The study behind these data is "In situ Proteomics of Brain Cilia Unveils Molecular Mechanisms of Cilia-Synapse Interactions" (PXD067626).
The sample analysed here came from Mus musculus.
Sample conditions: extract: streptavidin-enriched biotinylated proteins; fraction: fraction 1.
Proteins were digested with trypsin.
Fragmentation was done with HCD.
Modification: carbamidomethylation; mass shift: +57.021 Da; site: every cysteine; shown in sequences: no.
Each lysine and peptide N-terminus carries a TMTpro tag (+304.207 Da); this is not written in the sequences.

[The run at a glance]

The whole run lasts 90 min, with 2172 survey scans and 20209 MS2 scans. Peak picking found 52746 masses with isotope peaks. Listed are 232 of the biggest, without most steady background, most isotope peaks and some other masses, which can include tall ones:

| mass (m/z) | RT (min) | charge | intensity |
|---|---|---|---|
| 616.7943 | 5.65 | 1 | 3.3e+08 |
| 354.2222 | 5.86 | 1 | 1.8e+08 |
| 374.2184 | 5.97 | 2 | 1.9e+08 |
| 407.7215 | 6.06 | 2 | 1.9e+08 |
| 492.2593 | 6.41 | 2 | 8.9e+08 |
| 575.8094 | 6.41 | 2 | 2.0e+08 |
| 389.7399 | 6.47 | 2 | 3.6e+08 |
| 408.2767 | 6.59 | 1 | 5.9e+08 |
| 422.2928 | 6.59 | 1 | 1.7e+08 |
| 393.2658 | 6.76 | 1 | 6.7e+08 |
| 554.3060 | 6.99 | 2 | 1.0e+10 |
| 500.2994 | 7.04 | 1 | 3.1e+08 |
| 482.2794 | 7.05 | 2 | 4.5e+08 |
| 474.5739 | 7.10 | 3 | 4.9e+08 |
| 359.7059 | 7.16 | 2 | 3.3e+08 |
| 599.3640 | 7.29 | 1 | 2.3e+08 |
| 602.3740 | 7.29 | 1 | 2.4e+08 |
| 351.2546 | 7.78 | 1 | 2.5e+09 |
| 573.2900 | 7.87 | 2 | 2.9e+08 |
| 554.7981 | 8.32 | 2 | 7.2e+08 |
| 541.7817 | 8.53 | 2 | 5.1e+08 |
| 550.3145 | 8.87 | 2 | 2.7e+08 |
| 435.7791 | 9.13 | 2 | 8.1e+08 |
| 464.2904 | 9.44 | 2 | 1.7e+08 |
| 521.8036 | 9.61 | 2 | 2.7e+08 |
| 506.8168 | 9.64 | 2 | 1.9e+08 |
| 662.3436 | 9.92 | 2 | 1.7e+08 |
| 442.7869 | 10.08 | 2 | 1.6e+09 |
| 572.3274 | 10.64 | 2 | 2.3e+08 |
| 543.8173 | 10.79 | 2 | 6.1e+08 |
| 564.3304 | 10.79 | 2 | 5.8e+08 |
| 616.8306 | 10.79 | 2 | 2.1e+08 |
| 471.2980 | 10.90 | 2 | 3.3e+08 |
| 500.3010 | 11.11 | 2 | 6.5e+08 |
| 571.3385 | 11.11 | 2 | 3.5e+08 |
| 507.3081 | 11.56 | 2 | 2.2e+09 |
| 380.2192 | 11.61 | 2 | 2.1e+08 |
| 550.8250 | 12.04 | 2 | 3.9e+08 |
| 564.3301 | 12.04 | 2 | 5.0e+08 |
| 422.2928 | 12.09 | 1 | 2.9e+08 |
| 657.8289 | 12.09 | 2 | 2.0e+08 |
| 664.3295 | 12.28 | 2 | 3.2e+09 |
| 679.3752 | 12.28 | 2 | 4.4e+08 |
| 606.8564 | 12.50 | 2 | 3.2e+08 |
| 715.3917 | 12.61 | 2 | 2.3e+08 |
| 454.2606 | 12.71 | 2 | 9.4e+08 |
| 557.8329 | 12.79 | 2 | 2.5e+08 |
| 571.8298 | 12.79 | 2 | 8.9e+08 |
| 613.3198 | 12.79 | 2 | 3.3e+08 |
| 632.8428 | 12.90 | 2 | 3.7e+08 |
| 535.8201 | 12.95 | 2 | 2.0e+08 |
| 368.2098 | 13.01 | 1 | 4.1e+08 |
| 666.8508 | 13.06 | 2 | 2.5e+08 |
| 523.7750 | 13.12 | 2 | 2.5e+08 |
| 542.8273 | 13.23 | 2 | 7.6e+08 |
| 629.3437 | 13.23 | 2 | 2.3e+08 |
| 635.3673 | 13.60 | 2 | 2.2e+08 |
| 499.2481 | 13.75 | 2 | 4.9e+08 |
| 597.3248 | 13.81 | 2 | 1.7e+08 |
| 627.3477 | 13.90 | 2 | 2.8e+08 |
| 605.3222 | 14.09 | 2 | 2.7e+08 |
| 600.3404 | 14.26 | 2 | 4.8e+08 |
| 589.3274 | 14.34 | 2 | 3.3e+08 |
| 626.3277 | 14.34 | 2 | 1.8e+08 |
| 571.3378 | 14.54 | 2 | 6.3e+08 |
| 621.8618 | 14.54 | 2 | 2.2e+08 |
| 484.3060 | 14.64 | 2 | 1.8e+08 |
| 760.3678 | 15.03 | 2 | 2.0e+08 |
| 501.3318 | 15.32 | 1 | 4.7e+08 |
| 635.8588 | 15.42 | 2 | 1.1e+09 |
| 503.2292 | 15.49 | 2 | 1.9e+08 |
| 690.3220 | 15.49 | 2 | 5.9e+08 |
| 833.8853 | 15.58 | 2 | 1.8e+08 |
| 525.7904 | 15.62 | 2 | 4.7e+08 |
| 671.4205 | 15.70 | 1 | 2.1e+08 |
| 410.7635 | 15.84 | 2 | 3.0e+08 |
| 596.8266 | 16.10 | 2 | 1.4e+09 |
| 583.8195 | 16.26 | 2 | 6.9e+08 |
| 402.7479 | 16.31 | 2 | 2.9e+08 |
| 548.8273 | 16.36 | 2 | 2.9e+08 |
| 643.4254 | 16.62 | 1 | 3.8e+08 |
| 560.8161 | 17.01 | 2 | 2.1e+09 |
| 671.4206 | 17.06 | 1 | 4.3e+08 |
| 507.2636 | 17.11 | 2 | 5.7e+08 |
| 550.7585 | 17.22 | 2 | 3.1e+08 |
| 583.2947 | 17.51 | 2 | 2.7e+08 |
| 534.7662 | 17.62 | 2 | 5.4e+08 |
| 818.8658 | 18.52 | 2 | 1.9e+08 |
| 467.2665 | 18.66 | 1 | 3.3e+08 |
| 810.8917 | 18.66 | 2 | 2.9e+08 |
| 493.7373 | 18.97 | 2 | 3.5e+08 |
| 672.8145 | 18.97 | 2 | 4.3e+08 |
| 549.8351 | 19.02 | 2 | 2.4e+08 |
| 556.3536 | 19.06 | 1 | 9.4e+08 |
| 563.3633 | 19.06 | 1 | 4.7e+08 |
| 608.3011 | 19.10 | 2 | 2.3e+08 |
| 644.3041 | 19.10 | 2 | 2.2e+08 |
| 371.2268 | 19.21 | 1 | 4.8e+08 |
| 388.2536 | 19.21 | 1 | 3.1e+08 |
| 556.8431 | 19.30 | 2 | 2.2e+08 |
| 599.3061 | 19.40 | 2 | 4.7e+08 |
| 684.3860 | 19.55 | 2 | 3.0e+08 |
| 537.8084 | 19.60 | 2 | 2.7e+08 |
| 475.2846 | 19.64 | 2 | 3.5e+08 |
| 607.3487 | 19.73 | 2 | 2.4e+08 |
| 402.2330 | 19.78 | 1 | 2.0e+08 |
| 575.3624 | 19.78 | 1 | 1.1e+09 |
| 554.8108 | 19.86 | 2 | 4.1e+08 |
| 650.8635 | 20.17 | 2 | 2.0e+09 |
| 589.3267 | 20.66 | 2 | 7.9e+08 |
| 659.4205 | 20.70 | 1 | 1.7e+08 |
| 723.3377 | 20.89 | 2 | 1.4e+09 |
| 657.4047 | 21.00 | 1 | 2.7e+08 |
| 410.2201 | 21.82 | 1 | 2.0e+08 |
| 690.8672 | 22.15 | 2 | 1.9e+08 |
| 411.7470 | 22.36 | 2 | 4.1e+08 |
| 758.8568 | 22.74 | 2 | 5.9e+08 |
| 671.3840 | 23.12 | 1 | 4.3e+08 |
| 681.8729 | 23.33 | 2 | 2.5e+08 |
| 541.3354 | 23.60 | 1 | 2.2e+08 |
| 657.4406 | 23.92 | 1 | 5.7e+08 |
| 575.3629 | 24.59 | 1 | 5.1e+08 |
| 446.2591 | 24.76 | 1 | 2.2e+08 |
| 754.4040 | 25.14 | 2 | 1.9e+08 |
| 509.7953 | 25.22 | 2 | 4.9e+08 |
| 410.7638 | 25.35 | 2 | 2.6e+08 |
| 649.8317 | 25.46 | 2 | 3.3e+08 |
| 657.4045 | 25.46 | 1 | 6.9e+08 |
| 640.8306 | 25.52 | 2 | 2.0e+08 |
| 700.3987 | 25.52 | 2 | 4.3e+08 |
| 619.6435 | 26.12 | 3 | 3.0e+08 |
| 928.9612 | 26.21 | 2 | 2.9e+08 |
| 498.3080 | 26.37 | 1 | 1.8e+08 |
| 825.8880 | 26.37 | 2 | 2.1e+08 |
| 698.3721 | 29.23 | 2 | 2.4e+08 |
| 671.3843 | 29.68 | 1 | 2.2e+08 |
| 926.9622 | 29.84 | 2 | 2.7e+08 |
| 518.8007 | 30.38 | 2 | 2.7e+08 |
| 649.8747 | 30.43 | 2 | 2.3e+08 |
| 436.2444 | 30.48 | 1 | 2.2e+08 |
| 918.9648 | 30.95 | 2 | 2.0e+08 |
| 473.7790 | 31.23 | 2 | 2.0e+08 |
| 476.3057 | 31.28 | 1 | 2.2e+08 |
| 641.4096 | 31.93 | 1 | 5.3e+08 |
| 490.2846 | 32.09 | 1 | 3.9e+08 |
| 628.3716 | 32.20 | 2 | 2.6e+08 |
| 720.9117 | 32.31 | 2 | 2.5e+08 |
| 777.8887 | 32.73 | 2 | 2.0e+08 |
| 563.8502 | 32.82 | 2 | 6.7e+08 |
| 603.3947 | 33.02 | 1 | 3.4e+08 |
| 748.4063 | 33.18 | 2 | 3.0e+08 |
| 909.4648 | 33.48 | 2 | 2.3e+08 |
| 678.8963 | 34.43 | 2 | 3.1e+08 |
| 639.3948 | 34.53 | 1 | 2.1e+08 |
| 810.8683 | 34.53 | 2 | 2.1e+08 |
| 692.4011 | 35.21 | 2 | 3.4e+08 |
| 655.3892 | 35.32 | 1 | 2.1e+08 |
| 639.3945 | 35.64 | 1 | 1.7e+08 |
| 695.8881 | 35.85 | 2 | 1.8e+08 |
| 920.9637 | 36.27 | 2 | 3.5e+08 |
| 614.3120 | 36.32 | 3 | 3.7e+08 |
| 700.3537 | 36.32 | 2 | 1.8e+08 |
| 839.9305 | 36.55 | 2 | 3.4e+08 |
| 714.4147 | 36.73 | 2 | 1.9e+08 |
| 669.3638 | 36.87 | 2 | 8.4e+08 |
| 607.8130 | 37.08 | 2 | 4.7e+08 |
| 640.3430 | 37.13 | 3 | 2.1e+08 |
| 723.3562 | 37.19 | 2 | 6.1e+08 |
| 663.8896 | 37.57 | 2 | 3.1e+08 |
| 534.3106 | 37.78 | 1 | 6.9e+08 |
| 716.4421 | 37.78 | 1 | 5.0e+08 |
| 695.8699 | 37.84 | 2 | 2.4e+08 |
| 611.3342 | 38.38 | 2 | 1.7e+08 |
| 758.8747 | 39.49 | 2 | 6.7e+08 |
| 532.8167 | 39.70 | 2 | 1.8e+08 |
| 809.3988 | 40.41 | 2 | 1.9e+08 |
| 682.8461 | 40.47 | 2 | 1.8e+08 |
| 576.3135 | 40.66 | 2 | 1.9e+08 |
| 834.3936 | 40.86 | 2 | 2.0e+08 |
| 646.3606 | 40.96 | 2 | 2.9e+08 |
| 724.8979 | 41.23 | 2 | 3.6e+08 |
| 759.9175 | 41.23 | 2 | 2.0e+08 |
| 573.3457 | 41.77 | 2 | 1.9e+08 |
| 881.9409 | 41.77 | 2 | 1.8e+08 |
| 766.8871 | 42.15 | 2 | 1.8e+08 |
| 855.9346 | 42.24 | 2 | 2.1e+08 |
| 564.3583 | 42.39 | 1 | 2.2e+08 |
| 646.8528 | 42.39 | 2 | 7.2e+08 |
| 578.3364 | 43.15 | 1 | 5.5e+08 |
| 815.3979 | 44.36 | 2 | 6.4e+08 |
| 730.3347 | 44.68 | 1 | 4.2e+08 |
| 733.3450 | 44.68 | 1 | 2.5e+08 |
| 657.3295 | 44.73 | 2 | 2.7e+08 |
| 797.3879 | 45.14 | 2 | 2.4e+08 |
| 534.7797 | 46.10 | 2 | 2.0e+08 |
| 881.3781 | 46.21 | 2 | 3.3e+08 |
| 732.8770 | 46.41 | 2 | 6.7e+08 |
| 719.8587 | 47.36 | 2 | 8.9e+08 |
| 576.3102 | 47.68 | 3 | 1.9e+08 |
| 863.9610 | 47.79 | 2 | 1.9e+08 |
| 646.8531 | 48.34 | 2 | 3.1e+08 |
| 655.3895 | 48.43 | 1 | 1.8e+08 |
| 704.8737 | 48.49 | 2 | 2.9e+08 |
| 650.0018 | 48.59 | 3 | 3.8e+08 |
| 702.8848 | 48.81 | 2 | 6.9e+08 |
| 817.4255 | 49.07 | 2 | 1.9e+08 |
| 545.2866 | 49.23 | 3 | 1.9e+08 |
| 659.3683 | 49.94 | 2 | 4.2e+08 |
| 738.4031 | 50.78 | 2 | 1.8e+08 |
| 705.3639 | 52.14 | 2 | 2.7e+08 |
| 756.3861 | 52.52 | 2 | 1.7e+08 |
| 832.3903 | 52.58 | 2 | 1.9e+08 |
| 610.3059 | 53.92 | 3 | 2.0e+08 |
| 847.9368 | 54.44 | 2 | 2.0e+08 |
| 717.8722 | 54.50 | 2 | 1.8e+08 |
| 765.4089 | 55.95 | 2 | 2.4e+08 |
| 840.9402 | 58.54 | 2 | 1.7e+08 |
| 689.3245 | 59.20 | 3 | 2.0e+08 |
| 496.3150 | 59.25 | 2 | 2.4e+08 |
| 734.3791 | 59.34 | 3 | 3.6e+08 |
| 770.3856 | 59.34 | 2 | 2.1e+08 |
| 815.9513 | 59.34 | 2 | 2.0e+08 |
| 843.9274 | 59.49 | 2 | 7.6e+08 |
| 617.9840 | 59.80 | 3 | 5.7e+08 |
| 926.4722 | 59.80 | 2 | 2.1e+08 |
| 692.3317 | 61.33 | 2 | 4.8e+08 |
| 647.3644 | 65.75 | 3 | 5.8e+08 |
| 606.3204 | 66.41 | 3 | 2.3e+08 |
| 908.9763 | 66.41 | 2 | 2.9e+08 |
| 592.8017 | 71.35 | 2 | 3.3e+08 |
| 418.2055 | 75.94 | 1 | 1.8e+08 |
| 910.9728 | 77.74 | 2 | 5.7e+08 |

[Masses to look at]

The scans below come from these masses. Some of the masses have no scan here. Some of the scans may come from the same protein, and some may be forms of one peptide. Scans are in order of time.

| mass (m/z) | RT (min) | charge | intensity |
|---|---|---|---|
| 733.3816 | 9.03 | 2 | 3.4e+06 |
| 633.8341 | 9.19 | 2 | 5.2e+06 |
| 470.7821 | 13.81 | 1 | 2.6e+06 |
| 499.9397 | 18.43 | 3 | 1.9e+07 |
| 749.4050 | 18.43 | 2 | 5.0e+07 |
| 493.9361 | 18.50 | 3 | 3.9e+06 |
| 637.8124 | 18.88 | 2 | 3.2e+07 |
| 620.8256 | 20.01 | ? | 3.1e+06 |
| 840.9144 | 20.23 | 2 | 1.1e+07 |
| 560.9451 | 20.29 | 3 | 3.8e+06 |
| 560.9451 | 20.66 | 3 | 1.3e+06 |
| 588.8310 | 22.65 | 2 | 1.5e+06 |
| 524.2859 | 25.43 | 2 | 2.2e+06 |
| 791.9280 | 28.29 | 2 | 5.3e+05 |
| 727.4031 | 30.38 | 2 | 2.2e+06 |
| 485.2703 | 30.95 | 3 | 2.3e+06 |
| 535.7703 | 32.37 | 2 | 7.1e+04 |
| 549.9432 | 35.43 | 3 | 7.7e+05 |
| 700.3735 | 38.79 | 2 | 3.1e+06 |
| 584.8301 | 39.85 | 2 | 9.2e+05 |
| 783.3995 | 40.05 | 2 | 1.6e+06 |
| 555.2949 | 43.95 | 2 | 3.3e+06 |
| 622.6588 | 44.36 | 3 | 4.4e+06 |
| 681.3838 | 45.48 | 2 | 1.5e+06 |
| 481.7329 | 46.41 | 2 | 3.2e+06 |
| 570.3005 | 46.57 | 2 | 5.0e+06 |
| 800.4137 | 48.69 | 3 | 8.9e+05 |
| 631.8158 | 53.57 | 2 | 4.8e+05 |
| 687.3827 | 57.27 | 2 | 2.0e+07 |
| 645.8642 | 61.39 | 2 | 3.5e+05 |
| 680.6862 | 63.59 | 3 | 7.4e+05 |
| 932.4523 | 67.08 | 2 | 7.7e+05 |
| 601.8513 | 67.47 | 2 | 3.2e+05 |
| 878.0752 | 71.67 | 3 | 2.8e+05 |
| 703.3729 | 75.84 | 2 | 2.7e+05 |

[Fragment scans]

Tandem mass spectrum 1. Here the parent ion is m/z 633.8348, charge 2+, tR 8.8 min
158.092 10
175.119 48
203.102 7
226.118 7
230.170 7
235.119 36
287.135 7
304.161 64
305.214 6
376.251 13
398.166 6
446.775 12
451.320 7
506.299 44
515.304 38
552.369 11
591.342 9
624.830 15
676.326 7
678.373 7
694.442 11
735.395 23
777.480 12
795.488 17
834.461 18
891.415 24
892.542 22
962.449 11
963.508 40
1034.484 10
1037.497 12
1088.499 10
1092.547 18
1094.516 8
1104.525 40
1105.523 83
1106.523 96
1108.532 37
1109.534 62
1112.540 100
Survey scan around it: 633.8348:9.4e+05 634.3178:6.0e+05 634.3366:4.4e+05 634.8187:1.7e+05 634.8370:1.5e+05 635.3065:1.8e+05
Best candidate: AGSASGVEER, 99%
From: ADP-ribosylation factor-like protein 6-interacting protein 4 (Arl6ip4, Q9JM93)
Marked peaks:
304.161 → y2
175.119 → y1
963.508 → b8
891.415 → y9
735.395 → b6
834.461 → b7
1092.547 → b9
624.830 → p-H2O++
376.251 → b1
158.092 → y1-NH3
591.342 → b4
676.326 → y6
678.373 → b5
287.135 → y2-NH3
305.214 → intact tag

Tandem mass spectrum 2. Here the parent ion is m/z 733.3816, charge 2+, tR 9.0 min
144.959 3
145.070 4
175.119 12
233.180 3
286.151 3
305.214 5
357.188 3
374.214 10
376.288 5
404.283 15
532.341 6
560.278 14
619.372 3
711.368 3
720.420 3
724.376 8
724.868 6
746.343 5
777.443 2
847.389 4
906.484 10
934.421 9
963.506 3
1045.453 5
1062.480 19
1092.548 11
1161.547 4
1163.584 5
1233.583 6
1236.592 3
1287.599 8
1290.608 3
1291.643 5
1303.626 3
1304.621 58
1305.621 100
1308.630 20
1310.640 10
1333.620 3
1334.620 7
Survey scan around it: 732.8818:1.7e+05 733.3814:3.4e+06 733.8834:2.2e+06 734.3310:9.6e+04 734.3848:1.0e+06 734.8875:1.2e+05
Best candidate: VQSTGEGEAQR, 99%
From: Protein FAM91A1 (Fam91a1, Q3UVG3)
Marked peaks:
1062.480 → y10
404.283 → b1
560.278 → y5
175.119 → y1
1092.548 → b8
906.484 → b6
374.214 → y3
934.421 → y9
724.376 → p-H2O++
532.341 → b2
724.868 → p-NH3++
1163.584 → b9
376.288 → a1
746.343 → y7
305.214 → intact tag
1291.643 → b10
1045.453 → y10-NH3
847.389 → y8
720.420 → b4
619.372 → b3
286.151 → y2-NH3
963.506 → b7
357.188 → y3-NH3
777.443 → b5

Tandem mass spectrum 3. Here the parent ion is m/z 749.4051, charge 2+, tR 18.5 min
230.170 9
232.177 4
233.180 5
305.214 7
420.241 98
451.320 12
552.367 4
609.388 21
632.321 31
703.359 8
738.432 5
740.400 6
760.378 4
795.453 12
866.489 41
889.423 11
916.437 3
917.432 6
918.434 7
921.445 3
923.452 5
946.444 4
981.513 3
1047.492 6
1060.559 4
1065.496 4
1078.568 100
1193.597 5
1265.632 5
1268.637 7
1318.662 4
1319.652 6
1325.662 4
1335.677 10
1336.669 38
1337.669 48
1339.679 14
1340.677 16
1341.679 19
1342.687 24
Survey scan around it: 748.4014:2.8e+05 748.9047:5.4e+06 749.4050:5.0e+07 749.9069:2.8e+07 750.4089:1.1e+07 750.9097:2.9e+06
Best candidate: DPDAGEGTK, 99%
From: DmX-like protein 2 (Dmxl2, Q8BPN8)
Marked peaks:
1078.568 → y8
420.241 → b1
866.489 → y6
632.321 → b3
609.388 → y3
795.453 → y5
451.320 → y1
889.423 → b6
703.359 → b4
305.214 → intact tag
1047.492 → b8
740.400 → p-H2O++
738.432 → y4
760.378 → b5
946.444 → b7
1060.559 → y8-H2O
552.367 → y2
981.513 → y7

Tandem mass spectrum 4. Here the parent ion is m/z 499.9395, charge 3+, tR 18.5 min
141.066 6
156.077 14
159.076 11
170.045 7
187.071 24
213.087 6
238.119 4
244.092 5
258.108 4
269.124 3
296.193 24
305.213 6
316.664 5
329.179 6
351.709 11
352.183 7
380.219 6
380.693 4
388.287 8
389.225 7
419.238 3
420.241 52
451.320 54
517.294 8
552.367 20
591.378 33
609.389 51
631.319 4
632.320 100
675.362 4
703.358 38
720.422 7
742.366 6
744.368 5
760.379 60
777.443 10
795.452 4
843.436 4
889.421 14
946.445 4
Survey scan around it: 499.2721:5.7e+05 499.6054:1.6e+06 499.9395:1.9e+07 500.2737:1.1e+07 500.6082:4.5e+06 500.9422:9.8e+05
The same neutral mass as scan 3, at another charge and at about the same time. Shared peaks include scan 3's b4, b5, b6, b7, y1, y2, y3 and y5.
Best candidate: DPDAGEGTK, 99%
From: DmX-like protein 2 (Dmxl2, Q8BPN8)
Marked peaks:
632.320 → b3
760.379 → b5
451.320 → y1
420.241 → b1
609.389 → y3
703.358 → b4
591.378 → y3-H2O
296.193 → y3-H2O++
187.071 → int DA
552.367 → y2
889.421 → b6
159.076 → int GT
777.443 → y5-H2O
517.294 → b2
389.225 → y5-H2O++
720.422 → y4-H2O
213.087 → int PD
141.066 → int GT-H2O
742.366 → b5-H2O
305.213 → intact tag
244.092 → int DAG
675.362 → a4
946.445 → b7
258.108 → int AGE
795.452 → y5

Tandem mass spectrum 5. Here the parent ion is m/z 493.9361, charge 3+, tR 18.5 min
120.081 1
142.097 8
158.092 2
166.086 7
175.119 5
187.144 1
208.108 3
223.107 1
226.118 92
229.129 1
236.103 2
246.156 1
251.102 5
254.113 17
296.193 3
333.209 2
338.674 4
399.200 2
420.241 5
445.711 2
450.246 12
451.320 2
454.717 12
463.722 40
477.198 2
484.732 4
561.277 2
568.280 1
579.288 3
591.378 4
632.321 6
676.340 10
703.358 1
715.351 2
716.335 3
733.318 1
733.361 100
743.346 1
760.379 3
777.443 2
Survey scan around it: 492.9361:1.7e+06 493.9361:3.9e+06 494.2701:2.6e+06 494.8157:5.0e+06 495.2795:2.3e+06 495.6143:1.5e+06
Best candidate: DPDAGEGT(-18.01)K, 40%
From: DmX-like protein 2 (Dmxl2, Q8BPN8), if the peptide is right
Marked peaks:
632.321 → b3
420.241 → b1
591.378 → y3
296.193 → y3++
760.379 → b5
451.320 → y1
777.443 → y5
703.358 → b4

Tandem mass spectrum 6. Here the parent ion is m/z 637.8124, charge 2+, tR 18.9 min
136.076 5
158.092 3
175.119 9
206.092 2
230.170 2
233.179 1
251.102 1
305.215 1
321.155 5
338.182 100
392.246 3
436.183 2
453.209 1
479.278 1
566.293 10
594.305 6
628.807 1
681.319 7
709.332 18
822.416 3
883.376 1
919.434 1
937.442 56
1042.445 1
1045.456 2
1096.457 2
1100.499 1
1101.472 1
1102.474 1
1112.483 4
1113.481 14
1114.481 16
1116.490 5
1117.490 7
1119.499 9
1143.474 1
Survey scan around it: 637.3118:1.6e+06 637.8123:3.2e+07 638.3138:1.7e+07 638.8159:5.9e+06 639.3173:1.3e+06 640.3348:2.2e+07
Best candidate: SSDDIDYR, 99%
From: DmX-like protein 2 (Dmxl2, Q8BPN8)
Marked peaks:
338.182 → y2
937.442 → b6
709.332 → b4
566.293 → y4
175.119 → y1
681.319 → y5
594.305 → b3
321.155 → y2-NH3
136.076 → imm(Y)
822.416 → b5
158.092 → y1-NH3
392.246 → b1
436.183 → y3-NH3
919.434 → b6-H2O
1100.499 → b7
628.807 → p-H2O++
453.209 → y3
883.376 → y7
479.278 → b2
305.215 → intact tag

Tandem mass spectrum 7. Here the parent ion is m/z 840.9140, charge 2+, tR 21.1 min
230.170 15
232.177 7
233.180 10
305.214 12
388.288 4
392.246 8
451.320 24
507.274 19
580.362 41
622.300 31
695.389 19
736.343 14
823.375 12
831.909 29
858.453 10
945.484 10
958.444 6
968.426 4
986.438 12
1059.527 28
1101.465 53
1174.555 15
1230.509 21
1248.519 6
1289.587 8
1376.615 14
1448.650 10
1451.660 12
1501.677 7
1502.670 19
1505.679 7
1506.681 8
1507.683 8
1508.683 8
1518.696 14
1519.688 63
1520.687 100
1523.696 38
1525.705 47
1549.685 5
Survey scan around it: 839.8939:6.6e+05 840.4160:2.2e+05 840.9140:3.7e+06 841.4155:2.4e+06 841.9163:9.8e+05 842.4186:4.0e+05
Best candidate: SDDNSYDEK, 99%
From: Serine--tRNA ligase, cytoplasmic (Sars1, P26638)
Marked peaks:
1101.465 → b7
580.362 → y2
622.300 → b3
831.909 → p-H2O++
1059.527 → y6
451.320 → y1
1230.509 → b8
695.389 → y3
507.274 → b2
1174.555 → y7
736.343 → b4
823.375 → b5
986.438 → b6
305.214 → intact tag
858.453 → y4
945.484 → y5
392.246 → b1
1289.587 → y8
958.444 → a6
968.426 → b6-H2O

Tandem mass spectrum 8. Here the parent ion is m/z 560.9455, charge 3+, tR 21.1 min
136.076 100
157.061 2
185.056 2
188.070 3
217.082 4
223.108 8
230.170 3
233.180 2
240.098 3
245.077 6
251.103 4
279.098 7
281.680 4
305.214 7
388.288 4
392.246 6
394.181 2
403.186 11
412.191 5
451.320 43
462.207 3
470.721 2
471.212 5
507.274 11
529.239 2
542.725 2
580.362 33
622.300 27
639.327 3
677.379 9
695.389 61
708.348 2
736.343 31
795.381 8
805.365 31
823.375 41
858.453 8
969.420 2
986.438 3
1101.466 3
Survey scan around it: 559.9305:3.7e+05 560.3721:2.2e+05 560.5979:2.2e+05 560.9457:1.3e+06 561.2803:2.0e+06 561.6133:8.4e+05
The same neutral mass as scan 7, at another charge and at about the same time. Recurring here: that scan's b4, b5, b6, b7, y1, y2, y3 and y4.
Best candidate: SDDNSYDEK, 99%
From: Serine--tRNA ligase, cytoplasmic (Sars1, P26638)
Marked peaks:
136.076 → imm(Y)
695.389 → y3
451.320 → y1
823.375 → b5
580.362 → y2
805.365 → b5-H2O
736.343 → b4
622.300 → b3
507.274 → b2
677.379 → y3-H2O
223.108 → int SY-CO
795.381 → a5
858.453 → y4
279.098 → int YD
305.214 → intact tag
392.246 → b1
245.077 → int DE
251.103 → int SY
217.082 → int DE-CO
281.680 → y2-H2O++
1101.466 → b7
986.438 → b6
708.348 → a4
969.420 → b6-NH3

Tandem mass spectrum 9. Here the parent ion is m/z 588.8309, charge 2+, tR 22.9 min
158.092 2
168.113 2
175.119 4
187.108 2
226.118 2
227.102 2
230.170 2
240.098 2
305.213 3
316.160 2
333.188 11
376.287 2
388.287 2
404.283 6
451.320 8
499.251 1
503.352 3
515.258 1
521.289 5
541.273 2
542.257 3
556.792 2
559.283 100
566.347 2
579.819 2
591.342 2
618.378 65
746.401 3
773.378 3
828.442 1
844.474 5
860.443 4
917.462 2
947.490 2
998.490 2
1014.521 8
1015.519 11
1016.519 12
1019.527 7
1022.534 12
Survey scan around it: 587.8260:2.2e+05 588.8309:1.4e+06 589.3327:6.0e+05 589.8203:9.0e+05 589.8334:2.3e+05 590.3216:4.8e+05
Best candidate: VVDPETGR, 95%
From: ADP-ribosylation factor-like protein 6-interacting protein 4 (Arl6ip4, Q9JM93)
Marked peaks:
559.283 → y5
618.378 → b3
333.188 → y3
404.283 → b1
844.474 → b5
175.119 → y1
542.257 → y5-NH3
503.352 → b2
773.378 → y7
305.213 → intact tag
158.092 → y1-NH3
376.287 → a1
579.819 → p-H2O++
316.160 → y3-NH3
541.273 → y5-H2O
227.102 → int PE

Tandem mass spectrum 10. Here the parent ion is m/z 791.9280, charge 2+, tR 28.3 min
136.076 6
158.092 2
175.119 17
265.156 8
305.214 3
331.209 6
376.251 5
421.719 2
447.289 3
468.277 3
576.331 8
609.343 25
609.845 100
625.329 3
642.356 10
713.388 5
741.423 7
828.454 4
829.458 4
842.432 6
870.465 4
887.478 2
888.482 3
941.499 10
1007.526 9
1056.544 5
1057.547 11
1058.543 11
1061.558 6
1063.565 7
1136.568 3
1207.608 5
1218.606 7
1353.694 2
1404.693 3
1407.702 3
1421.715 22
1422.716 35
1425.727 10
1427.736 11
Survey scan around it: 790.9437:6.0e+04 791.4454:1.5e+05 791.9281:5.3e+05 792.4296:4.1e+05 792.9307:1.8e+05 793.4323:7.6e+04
Best candidate: AAEHEVPLQER, 99%
From: RAB11-binding protein RELCH (Relch, Q148V7)
Marked peaks:
175.119 → y1
642.356 → y5
941.499 → b6
1007.526 → y8
576.331 → b3
741.423 → y6
842.432 → b5
376.251 → b1
1207.608 → y10
713.388 → b4
870.465 → y7
1136.568 → y9
625.329 → y5-NH3
305.214 → intact tag
447.289 → b2
158.092 → y1-NH3
421.719 → b5++

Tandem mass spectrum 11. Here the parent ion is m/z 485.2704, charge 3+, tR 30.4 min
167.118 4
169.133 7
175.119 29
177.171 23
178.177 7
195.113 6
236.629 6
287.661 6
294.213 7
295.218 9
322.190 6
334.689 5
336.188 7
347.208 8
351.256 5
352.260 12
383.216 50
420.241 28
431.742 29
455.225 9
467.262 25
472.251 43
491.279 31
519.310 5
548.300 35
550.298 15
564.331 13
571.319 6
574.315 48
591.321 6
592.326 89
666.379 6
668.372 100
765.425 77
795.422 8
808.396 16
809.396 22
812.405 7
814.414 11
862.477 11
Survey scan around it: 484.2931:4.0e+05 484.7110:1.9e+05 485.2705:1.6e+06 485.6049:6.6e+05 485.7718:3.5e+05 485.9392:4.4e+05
Best candidate: DATPPPVPAER, 99%
From: DmX-like protein 2 (Dmxl2, Q8BPN8)
Marked peaks:
668.372 → y6
592.326 → b3
765.425 → y7
383.216 → y7++
574.315 → b3-H2O
472.251 → y4
491.279 → b2
175.119 → y1
431.742 → y8++
420.241 → b1
564.331 → a3
862.477 → y8
455.225 → y4-NH3
236.629 → y4++
571.319 → y5
195.113 → int PP
334.689 → y6++
167.118 → int PP-CO

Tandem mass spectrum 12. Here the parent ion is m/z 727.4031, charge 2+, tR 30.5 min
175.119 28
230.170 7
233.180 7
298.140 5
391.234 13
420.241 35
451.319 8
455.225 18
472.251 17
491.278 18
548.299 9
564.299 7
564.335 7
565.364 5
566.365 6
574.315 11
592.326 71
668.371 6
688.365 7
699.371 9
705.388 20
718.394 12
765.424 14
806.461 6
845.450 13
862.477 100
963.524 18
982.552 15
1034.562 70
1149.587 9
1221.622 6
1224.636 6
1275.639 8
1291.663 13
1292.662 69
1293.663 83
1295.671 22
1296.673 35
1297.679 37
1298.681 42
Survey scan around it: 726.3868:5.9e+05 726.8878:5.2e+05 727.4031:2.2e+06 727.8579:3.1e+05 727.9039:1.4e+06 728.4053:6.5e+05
The same neutral mass as scan 11, in a different charge state and at about the same time. Shared peaks include that scan's b1, b2, b3, y1, y4, y6, y7 and y8.
Best candidate: DATPPPVPAER, 99%
From: DmX-like protein 2 (Dmxl2, Q8BPN8)
Marked peaks:
862.477 → y8
592.326 → b3
1034.562 → y10
420.241 → b1
175.119 → y1
963.524 → y9
491.278 → b2
455.225 → y4-NH3
472.251 → y4
982.552 → b7
765.424 → y7
391.234 → int PPPV
845.450 → y8-NH3
718.394 → p-H2O++
574.315 → b3-H2O
564.335 → a3
668.371 → y6
298.140 → int PAE

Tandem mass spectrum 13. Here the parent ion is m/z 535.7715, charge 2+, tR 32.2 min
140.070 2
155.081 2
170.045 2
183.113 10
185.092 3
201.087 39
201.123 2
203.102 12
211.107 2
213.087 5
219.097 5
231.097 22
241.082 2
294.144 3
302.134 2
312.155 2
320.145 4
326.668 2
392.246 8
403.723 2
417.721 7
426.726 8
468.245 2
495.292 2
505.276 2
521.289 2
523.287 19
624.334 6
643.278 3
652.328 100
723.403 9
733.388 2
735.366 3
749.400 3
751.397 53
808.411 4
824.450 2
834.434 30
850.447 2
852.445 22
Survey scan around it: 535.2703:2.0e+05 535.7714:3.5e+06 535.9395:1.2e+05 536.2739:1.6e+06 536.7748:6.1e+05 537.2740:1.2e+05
Best candidate: SMEVTEA, 98%
From: Serine--tRNA ligase, cytoplasmic (Sars1, P26638)
Marked peaks:
652.328 → b3
751.397 → b4
201.087 → y2-H2O
834.434 → b5-H2O
231.097 → int TE
852.445 → b5
523.287 → b2
203.102 → int TE-CO
183.113 → int VT-H2O
723.403 → a4
392.246 → b1
624.334 → a3
213.087 → int TE-H2O
219.097 → y2
320.145 → y3
302.134 → y3-H2O
201.123 → int VT
505.276 → b2-H2O
824.450 → a5
733.388 → b4-H2O
495.292 → a2

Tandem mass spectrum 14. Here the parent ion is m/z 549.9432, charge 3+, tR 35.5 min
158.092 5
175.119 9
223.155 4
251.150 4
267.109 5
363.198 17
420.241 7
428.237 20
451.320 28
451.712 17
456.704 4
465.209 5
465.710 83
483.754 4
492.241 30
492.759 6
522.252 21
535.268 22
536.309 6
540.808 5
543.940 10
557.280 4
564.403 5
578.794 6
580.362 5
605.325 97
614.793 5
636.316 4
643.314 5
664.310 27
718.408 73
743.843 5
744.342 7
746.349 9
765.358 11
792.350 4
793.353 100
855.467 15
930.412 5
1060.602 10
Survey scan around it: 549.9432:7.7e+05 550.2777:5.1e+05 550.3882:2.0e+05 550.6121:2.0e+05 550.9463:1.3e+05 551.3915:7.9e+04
Best candidate: DDEEHLLETSR, 99%
From: Testis development-related protein (Tdrp, Q8C5P7)
Marked peaks:
793.353 → b4
605.325 → y5
465.710 → b5++
718.408 → y6
492.241 → y4
664.310 → b3
535.268 → b2
522.252 → b6++
428.237 → y7++
363.198 → y3
855.467 → y7
765.358 → a4
543.940 → p-H2O+++
175.119 → y1
420.241 → b1
578.794 → b7++
492.759 → y8++
930.412 → b5
643.314 → b8++
614.793 → y10++
267.109 → int EH
158.092 → y1-NH3
557.280 → y9++
636.316 → a3
251.150 → int HL
483.754 → y8-H2O++
223.155 → int HL-CO
456.704 → b5-H2O++

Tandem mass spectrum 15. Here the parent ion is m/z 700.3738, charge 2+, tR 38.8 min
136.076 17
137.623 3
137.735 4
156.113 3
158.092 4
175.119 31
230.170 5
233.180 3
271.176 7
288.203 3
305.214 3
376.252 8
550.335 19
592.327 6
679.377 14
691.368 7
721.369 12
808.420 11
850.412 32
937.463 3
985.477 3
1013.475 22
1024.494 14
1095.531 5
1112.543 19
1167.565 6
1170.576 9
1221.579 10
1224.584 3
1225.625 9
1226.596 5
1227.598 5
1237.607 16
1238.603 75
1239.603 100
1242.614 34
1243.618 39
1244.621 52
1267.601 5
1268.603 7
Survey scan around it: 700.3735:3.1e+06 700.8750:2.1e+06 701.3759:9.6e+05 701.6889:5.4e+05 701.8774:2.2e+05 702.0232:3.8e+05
Best candidate: ASEEEYVIR, 99%
From: Rho guanine nucleotide exchange factor 6 (Arhgef6, Q8K4I3)
Marked peaks:
850.412 → b5
175.119 → y1
1013.475 → b6
550.335 → y4
1112.543 → b7
136.076 → imm(Y)
1024.494 → y8
679.377 → y5
721.369 → b4
808.420 → y6
1225.625 → b8
376.252 → b1
691.368 → p-H2O++
271.176 → y2-NH3
592.327 → b3
158.092 → y1-NH3
985.477 → a6
937.463 → y7
288.203 → y2
305.214 → intact tag

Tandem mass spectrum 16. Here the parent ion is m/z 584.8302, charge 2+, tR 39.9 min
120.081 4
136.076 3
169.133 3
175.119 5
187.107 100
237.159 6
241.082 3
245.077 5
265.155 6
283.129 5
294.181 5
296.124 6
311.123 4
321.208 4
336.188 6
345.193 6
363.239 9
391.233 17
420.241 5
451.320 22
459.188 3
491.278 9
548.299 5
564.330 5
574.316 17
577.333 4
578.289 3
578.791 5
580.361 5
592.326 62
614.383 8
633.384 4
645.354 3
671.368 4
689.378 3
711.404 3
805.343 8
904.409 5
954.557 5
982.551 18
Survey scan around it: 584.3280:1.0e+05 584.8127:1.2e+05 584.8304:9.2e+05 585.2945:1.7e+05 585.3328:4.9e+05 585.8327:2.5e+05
Against scan 11, the neutral mass is about 285.14 Da lighter. Recurring here: scan 11's b1, b2 and b3. Moved by the same mass: scan 11's y4 to 187.107 (y2 here), y8 to 577.333 (y6 here).
Best candidate: DATPPPVPA, 98%
From: DmX-like protein 2 (Dmxl2, Q8BPN8)
Marked peaks:
187.107 → y2
592.326 → b3
982.551 → b7
391.233 → int PPPV
574.316 → b3-H2O
491.278 → b2
294.181 → int PPV
420.241 → b1
564.330 → a3
954.557 → a7
577.333 → y6
671.368 → b4-H2O
689.378 → b4

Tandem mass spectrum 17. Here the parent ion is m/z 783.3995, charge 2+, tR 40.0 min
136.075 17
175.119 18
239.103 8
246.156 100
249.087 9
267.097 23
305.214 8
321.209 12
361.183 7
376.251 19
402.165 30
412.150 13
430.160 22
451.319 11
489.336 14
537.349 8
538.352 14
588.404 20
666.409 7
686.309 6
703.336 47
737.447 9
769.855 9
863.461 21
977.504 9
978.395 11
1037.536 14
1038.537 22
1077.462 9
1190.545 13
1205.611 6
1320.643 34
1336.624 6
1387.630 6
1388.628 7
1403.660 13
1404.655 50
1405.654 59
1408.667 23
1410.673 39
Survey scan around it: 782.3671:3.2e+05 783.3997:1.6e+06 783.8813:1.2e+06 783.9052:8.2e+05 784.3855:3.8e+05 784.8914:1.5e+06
Best candidate: ALVCDNVEDAR, 99%
From: Structural maintenance of chromosomes protein 1A (Smc1a, Q9CU62)
Marked peaks:
246.156 → y2
703.336 → y6
1320.643 → b9
863.461 → b5
588.404 → b3
376.251 → b1
175.119 → y1
489.336 → b2
1190.545 → y10
978.395 → y8
1077.462 → y9
977.504 → b6
305.214 → intact tag
361.183 → y3
1205.611 → b8
686.309 → y6-NH3

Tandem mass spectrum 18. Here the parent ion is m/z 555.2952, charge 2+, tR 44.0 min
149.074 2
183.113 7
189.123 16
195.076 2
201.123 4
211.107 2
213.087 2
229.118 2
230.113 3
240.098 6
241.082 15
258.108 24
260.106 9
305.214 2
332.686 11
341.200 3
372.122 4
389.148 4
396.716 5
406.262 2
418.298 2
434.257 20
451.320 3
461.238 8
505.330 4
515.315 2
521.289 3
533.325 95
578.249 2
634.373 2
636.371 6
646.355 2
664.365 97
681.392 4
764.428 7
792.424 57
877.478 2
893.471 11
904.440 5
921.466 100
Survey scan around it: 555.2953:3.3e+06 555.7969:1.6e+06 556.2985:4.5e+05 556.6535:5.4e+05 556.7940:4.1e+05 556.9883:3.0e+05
Best candidate: EVMQEVA, 98%
From: Serine--tRNA ligase, cytoplasmic (Sars1, P26638)
Marked peaks:
921.466 → b5
664.365 → b3
533.325 → b2
792.424 → b4
258.108 → int QE
434.257 → b1
189.123 → y2
893.471 → a5
260.106 → int MQ
764.428 → a4
240.098 → int QE-H2O
636.371 → a3
904.440 → b5-NH3
201.123 → int EV-CO
389.148 → int MQE
505.330 → a2
230.113 → int QE-CO
229.118 → int EV
515.315 → b2-H2O
211.107 → int EV-H2O
646.355 → b3-H2O
305.214 → intact tag
406.262 → a1

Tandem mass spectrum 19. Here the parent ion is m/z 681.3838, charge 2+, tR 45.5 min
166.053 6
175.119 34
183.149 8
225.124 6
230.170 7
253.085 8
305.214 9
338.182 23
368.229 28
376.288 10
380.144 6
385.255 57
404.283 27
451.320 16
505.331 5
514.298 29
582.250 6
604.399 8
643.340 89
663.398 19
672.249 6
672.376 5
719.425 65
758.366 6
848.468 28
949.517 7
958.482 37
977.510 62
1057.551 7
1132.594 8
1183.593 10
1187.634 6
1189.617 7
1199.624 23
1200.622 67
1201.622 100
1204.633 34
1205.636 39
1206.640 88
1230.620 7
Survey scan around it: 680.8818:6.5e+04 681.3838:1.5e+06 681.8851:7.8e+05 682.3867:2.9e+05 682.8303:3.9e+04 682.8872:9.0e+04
Best candidate: VTVDEEPLR, 99%
From: DmX-like protein 2 (Dmxl2, Q8BPN8)
Marked peaks:
643.340 → y5
719.425 → b4
977.510 → b6
385.255 → y3
958.482 → y8
175.119 → y1
514.298 → y4
848.468 → b5
368.229 → y3-NH3
404.283 → b1
376.288 → a1
305.214 → intact tag
604.399 → b3
949.517 → a6
758.366 → y6
672.376 → p-H2O++
505.331 → b2

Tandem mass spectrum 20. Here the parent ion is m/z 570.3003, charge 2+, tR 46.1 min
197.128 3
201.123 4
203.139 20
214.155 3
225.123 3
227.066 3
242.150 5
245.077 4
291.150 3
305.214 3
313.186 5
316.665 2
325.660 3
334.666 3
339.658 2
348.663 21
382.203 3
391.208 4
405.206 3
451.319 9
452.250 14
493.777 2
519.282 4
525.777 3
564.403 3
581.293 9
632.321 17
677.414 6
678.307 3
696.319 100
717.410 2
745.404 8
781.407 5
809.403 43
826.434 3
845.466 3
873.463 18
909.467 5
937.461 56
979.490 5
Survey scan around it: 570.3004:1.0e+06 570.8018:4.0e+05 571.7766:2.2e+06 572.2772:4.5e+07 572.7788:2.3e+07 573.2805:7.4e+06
Best candidate: M(+15.99)EDIQLA, 99%
From: DmX-like protein 2 (Dmxl2, Q8BPN8)
Marked peaks:
696.319 → b3
937.461 → b5
809.403 → b4
203.139 → y2
873.463 → b5-CH4SO
632.321 → b3-CH4SO
452.250 → b1
581.293 → b2
745.404 → b4-CH4SO
781.407 → a4
242.150 → int IQ
313.186 → y3-H2O
909.467 → a5
245.077 → int ED
678.307 → b3-H2O
227.066 → int ED-H2O
305.214 → intact tag
214.155 → int IQ-CO

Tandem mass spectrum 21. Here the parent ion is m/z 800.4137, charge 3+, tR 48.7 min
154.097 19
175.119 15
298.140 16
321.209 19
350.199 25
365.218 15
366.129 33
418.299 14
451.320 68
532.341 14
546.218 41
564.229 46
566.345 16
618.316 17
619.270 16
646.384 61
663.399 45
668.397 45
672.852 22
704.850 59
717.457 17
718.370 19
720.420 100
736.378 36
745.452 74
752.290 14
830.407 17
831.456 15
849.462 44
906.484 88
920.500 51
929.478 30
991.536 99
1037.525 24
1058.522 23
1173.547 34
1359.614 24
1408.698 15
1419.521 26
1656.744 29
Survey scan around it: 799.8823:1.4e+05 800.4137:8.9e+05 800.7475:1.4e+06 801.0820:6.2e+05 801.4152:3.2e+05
Best candidate: QSESIAAPPVASEDM(+15.99)DK, 90%
From: DmX-like protein 2 (Dmxl2, Q8BPN8)
Marked peaks:
991.536 → b7
451.320 → y1
704.850 → y10++
920.500 → b6
849.462 → b5
736.378 → b4
672.852 → y10-CH4SO++
718.370 → b4-H2O
566.345 → y2
1408.698 → y10
831.456 → b5-H2O
365.218 → int APPV

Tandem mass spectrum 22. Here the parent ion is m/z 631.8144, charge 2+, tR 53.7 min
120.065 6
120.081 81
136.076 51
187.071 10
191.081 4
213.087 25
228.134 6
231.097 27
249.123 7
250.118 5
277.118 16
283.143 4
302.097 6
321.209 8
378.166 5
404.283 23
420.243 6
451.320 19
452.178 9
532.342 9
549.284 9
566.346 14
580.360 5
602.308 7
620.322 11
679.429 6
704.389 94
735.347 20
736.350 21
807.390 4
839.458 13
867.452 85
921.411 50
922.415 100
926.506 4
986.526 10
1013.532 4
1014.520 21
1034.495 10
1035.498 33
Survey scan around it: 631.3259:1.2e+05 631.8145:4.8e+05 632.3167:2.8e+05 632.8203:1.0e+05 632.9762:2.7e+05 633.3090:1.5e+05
Best candidate: VQGDYFET, 99%
From: Protein FAM91A1 (Fam91a1, Q3UVG3)
Marked peaks:
704.389 → b4
867.452 → b5
120.081 → imm(F)
136.076 → imm(Y)
231.097 → y2-H2O
404.283 → b1
1014.520 → b6
277.118 → int FE
839.458 → a5
986.526 → a6
532.342 → b2
249.123 → int FE-CO
120.065 → y1
378.166 → y3-H2O

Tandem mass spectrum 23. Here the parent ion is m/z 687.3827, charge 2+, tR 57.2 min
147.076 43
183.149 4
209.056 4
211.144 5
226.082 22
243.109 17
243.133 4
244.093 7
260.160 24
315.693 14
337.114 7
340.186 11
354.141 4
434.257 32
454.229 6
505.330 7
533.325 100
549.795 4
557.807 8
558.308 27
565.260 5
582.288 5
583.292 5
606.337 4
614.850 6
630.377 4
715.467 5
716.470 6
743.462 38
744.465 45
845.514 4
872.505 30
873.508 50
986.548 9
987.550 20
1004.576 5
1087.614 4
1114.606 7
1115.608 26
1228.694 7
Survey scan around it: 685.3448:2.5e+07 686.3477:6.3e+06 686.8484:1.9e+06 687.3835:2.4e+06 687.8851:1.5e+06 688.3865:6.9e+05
Best candidate: EVPLENQLQ, 99%
From: Serine--tRNA ligase, cytoplasmic (Sars1, P26638)
Marked peaks:
533.325 → b2
147.076 → y1
743.462 → b4
434.257 → b1
872.505 → b5
260.160 → y2
226.082 → int EN-H2O
243.109 → int NQ
340.186 → int PLE
986.548 → b6
1114.606 → b7
505.330 → a2
244.093 → int EN
454.229 → int PLEN
715.467 → a4
582.288 → int PLENQ
211.144 → int PL
243.133 → y2-NH3
183.149 → int PL-CO
630.377 → b3

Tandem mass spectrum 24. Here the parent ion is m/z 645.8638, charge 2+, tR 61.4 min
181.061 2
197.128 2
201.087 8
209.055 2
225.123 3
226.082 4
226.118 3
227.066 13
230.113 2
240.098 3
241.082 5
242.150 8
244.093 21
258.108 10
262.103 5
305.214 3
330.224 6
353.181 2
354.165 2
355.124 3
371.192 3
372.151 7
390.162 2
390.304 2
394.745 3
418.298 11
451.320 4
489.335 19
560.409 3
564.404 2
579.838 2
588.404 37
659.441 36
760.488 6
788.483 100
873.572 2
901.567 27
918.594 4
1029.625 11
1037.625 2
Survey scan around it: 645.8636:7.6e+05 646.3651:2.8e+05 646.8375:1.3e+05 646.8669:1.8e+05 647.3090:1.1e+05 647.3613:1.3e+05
Best candidate: LAVAELQEN, 99%
From: Glucose 1,6-bisphosphate synthase (Pgm2l1, Q8CAA7)
Marked peaks:
788.483 → b5
588.404 → b3
659.441 → b4
901.567 → b6
244.093 → y2-H2O
489.335 → b2
1029.625 → b7
418.298 → b1
258.108 → int QE
242.150 → int LQ
201.087 → int AE
372.151 → y3-H2O
760.488 → a5
262.103 → y2
371.192 → int ELQ
240.098 → int QE-H2O
560.409 → a3
305.214 → intact tag
390.162 → y3
873.572 → a6
390.304 → a1
353.181 → int ELQ-H2O
230.113 → int QE-CO

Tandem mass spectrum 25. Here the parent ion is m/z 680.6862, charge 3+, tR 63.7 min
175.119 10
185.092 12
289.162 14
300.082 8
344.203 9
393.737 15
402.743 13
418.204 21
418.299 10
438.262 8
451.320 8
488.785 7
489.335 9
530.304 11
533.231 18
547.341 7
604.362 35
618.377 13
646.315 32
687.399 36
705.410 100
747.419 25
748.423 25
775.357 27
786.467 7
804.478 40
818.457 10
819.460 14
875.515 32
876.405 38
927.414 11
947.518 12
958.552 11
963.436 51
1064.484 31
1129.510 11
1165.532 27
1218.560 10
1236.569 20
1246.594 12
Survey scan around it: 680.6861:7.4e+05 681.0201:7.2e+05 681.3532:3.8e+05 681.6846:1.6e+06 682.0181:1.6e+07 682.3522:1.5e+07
Best candidate: LADTVATTSTELDENR, 99%
From: DmX-like protein 2 (Dmxl2, Q8BPN8)
Marked peaks:
705.410 → b4
963.436 → y8
804.478 → b5
876.405 → y7
687.399 → b4-H2O
604.362 → b3
646.315 → y5
875.515 → b6
1064.484 → y9
775.357 → y6
1165.532 → y10
418.204 → y3
1236.569 → y11
533.231 → y4
289.162 → y2
958.552 → b7-H2O
418.299 → b1
175.119 → y1
1218.560 → y11-H2O
489.335 → b2
786.467 → b5-H2O

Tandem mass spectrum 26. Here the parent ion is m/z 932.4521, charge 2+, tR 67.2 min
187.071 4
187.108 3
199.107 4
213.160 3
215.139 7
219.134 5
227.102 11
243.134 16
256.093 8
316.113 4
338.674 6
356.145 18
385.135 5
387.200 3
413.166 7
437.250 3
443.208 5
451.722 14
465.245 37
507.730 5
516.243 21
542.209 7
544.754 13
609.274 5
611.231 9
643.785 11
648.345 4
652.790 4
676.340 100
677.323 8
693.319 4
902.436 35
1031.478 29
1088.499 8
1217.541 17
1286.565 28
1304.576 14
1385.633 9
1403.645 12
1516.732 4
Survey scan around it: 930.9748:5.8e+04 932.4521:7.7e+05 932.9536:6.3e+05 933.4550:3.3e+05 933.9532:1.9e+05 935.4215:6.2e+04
Best candidate: CPNPEEGESVLELS, 99%
From: Glucose 1,6-bisphosphate synthase (Pgm2l1, Q8CAA7)
Marked peaks:
676.340 → b3
465.245 → b1
902.436 → b5
1031.478 → b6
1286.565 → b9-H2O
356.145 → int PEE
1217.541 → b8
243.134 → int LE
1304.576 → b9
1403.645 → b10
227.102 → int PE
1385.633 → b10-H2O
1088.499 → b7
215.139 → int LE-CO
542.209 → int PEEGE
413.166 → int PEEG
219.134 → y2
199.107 → int PE-CO
1516.732 → b11
187.071 → int EG
648.345 → a3
316.113 → int EEG
187.108 → int SV
437.250 → a1
213.160 → int VL

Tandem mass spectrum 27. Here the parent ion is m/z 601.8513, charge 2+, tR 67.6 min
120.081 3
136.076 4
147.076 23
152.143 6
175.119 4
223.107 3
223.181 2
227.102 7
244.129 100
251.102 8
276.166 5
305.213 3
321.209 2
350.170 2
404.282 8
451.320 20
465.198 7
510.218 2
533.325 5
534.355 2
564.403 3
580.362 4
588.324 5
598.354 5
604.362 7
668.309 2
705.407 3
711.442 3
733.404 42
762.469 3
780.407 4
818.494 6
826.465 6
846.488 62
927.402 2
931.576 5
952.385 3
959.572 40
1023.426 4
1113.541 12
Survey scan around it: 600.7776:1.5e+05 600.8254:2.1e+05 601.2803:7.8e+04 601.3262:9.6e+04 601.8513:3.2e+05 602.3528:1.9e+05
Best candidate: VEAELLPQ, 99%
From: RAB11-binding protein RELCH (Relch, Q148V7)
Marked peaks:
244.129 → y2
846.488 → b5
733.404 → b4
959.572 → b6
147.076 → y1
404.282 → b1
227.102 → y2-NH3
604.362 → b3
818.494 → a5
533.325 → b2
931.576 → a6
705.407 → a4
305.213 → intact tag

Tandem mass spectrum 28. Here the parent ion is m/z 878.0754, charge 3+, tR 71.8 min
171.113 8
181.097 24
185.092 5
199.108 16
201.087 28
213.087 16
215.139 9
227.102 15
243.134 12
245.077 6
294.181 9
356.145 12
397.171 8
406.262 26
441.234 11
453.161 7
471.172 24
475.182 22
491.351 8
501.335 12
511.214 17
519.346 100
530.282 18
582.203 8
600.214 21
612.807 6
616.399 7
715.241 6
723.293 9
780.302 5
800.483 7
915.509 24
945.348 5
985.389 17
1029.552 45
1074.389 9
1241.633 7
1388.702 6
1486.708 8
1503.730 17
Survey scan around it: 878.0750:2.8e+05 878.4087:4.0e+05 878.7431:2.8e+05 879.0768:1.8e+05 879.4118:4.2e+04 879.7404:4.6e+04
Best candidate: TLPPSDNPDFDPEEDEPTLEA, 99%
From: Serine/threonine-protein phosphatase 2A 56 kDa regulatory subunit alpha isoform (Ppp2r5a, Q6PD03)
Marked peaks:
519.346 → b2
1029.552 → b7
201.087 → y2-H2O
406.262 → b1
181.097 → int PT-H2O
915.509 → b6
471.172 → int DPEE
475.182 → int PDFD
600.214 → int PEEDE
530.282 → y5
1503.730 → b11
511.214 → int PPSDN
199.108 → int PT
213.087 → int PD
227.102 → int PE
356.145 → int PEE
243.134 → int LE
501.335 → b2-H2O
441.234 → int EPTL
215.139 → int TL
171.113 → int PT-CO
491.351 → a2
1486.708 → b11-NH3
397.171 → int PPSD
800.483 → b5
616.399 → b3
1241.633 → b9
1388.702 → b10
245.077 → int ED
185.092 → int PS

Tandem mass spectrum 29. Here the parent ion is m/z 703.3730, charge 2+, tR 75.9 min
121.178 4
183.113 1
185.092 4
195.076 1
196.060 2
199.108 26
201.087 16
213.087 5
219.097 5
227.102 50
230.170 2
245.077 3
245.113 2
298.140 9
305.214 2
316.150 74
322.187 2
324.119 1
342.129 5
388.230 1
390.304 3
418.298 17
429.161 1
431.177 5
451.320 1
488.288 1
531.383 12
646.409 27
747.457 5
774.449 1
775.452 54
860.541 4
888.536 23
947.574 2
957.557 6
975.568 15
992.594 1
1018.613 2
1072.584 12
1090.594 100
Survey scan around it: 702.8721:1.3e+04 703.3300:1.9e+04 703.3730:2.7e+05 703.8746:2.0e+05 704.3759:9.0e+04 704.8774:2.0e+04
Best candidate: LLDELSDPEA, 99%
From: DmX-like protein 2 (Dmxl2, Q8BPN8)
Marked peaks:
1090.594 → b7
316.150 → y3
775.452 → b4
227.102 → int PE
646.409 → b3
199.108 → int PE-CO
888.536 → b5
418.298 → b1
201.087 → y2-H2O
975.568 → b6
531.383 → b2
1072.584 → b7-H2O
298.140 → y3-H2O
957.557 → b6-H2O
213.087 → int DP
219.097 → y2
431.177 → y4
342.129 → int DPE
747.457 → a4
185.092 → int DP-CO
860.541 → a5
390.304 → a1
245.077 → int DE
305.214 → intact tag
947.574 → a6
429.161 → int SDPE
324.119 → int DPE-H2O

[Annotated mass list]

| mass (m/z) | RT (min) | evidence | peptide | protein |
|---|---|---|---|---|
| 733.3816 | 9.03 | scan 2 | VQSTGEGEAQR | Fam91a1 |
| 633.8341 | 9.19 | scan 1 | AGSASGVEER | Arl6ip4 |
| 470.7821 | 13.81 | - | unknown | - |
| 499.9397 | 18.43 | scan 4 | DPDAGEGTK | Dmxl2 |
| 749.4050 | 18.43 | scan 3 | DPDAGEGTK | Dmxl2 |
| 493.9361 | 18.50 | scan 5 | DPDAGEGT(-18.01)K (only a guess) | Dmxl2, if the peptide is right |
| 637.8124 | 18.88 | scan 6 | SSDDIDYR | Dmxl2 |
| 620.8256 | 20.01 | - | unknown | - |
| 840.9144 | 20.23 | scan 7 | SDDNSYDEK | Sars1 |
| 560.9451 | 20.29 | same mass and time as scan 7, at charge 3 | SDDNSYDEK | Sars1 |
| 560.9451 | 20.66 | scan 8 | SDDNSYDEK | Sars1 |
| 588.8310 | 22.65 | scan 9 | VVDPETGR | Arl6ip4 |
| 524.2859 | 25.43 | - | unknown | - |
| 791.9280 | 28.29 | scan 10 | AAEHEVPLQER | Relch |
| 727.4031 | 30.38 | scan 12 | DATPPPVPAER | Dmxl2 |
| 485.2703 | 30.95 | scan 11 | DATPPPVPAER | Dmxl2 |
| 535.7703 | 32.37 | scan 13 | SMEVTEA | Sars1 |
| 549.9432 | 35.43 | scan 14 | DDEEHLLETSR | Tdrp |
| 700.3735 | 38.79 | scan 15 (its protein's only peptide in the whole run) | ASEEEYVIR | Arhgef6 (rests on one peptide) |
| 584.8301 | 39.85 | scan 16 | DATPPPVPA | Dmxl2 |
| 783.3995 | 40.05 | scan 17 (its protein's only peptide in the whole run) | ALVCDNVEDAR | Smc1a (rests on one peptide) |
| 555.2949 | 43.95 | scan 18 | EVMQEVA | Sars1 |
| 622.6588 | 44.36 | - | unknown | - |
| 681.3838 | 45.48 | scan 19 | VTVDEEPLR | Dmxl2 |
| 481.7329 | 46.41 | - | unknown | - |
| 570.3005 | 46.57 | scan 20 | M(+15.99)EDIQLA | Dmxl2 |
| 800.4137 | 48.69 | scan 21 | QSESIAAPPVASEDM(+15.99)DK | Dmxl2 |
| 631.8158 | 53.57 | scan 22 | VQGDYFET | Fam91a1 |
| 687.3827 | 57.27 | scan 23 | EVPLENQLQ | Sars1 |
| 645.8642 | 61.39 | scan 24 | LAVAELQEN | Pgm2l1 |
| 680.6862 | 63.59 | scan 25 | LADTVATTSTELDENR | Dmxl2 |
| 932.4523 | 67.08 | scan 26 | CPNPEEGESVLELS | Pgm2l1 |
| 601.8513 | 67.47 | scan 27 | VEAELLPQ | Relch |
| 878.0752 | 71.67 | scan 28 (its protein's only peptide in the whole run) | TLPPSDNPDFDPEEDEPTLEA | Ppp2r5a (rests on one peptide) |
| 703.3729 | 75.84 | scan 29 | LLDELSDPEA | Dmxl2 |

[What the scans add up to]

- Scans 1 and 9: 2 peptides of ADP-ribosylation factor-like protein 6-interacting protein 4 (Arl6ip4, Q9JM93). These scans cover residues 48-57 and 179-186 of its 229 residues.
- Scans 2 and 22: 2 peptides of Protein FAM91A1 (Fam91a1, Q3UVG3). These scans cover residues 246-253 and 427-437 of its 837 residues.
- Scans 3, 4, 6, 11, 12, 16, 19, 20, 21, 25 and 29: 9 peptides of DmX-like protein 2 (Dmxl2, Q8BPN8). These scans cover residues 801-810, 1383-1391, 1536-1551, 1744-1750, 1966-1974, 2393-2409, 2427-2437 and 2707-2714 of its 3032 residues. Scan 5 may belong here too.
- Scans 7, 8, 13, 18 and 23: 4 peptides of Serine--tRNA ligase, cytoplasmic (Sars1, P26638). These scans cover residues 232-238, 258-266 and 497-512 of its 512 residues.
- Scans 10 and 27: 2 peptides of RAB11-binding protein RELCH (Relch, Q148V7). These scans cover residues 228-238 and 597-604 of its 1216 residues.
- Scans 24 and 26: 2 peptides of Glucose 1,6-bisphosphate synthase (Pgm2l1, Q8CAA7). These scans cover residues 303-316 and 338-346 of its 621 residues.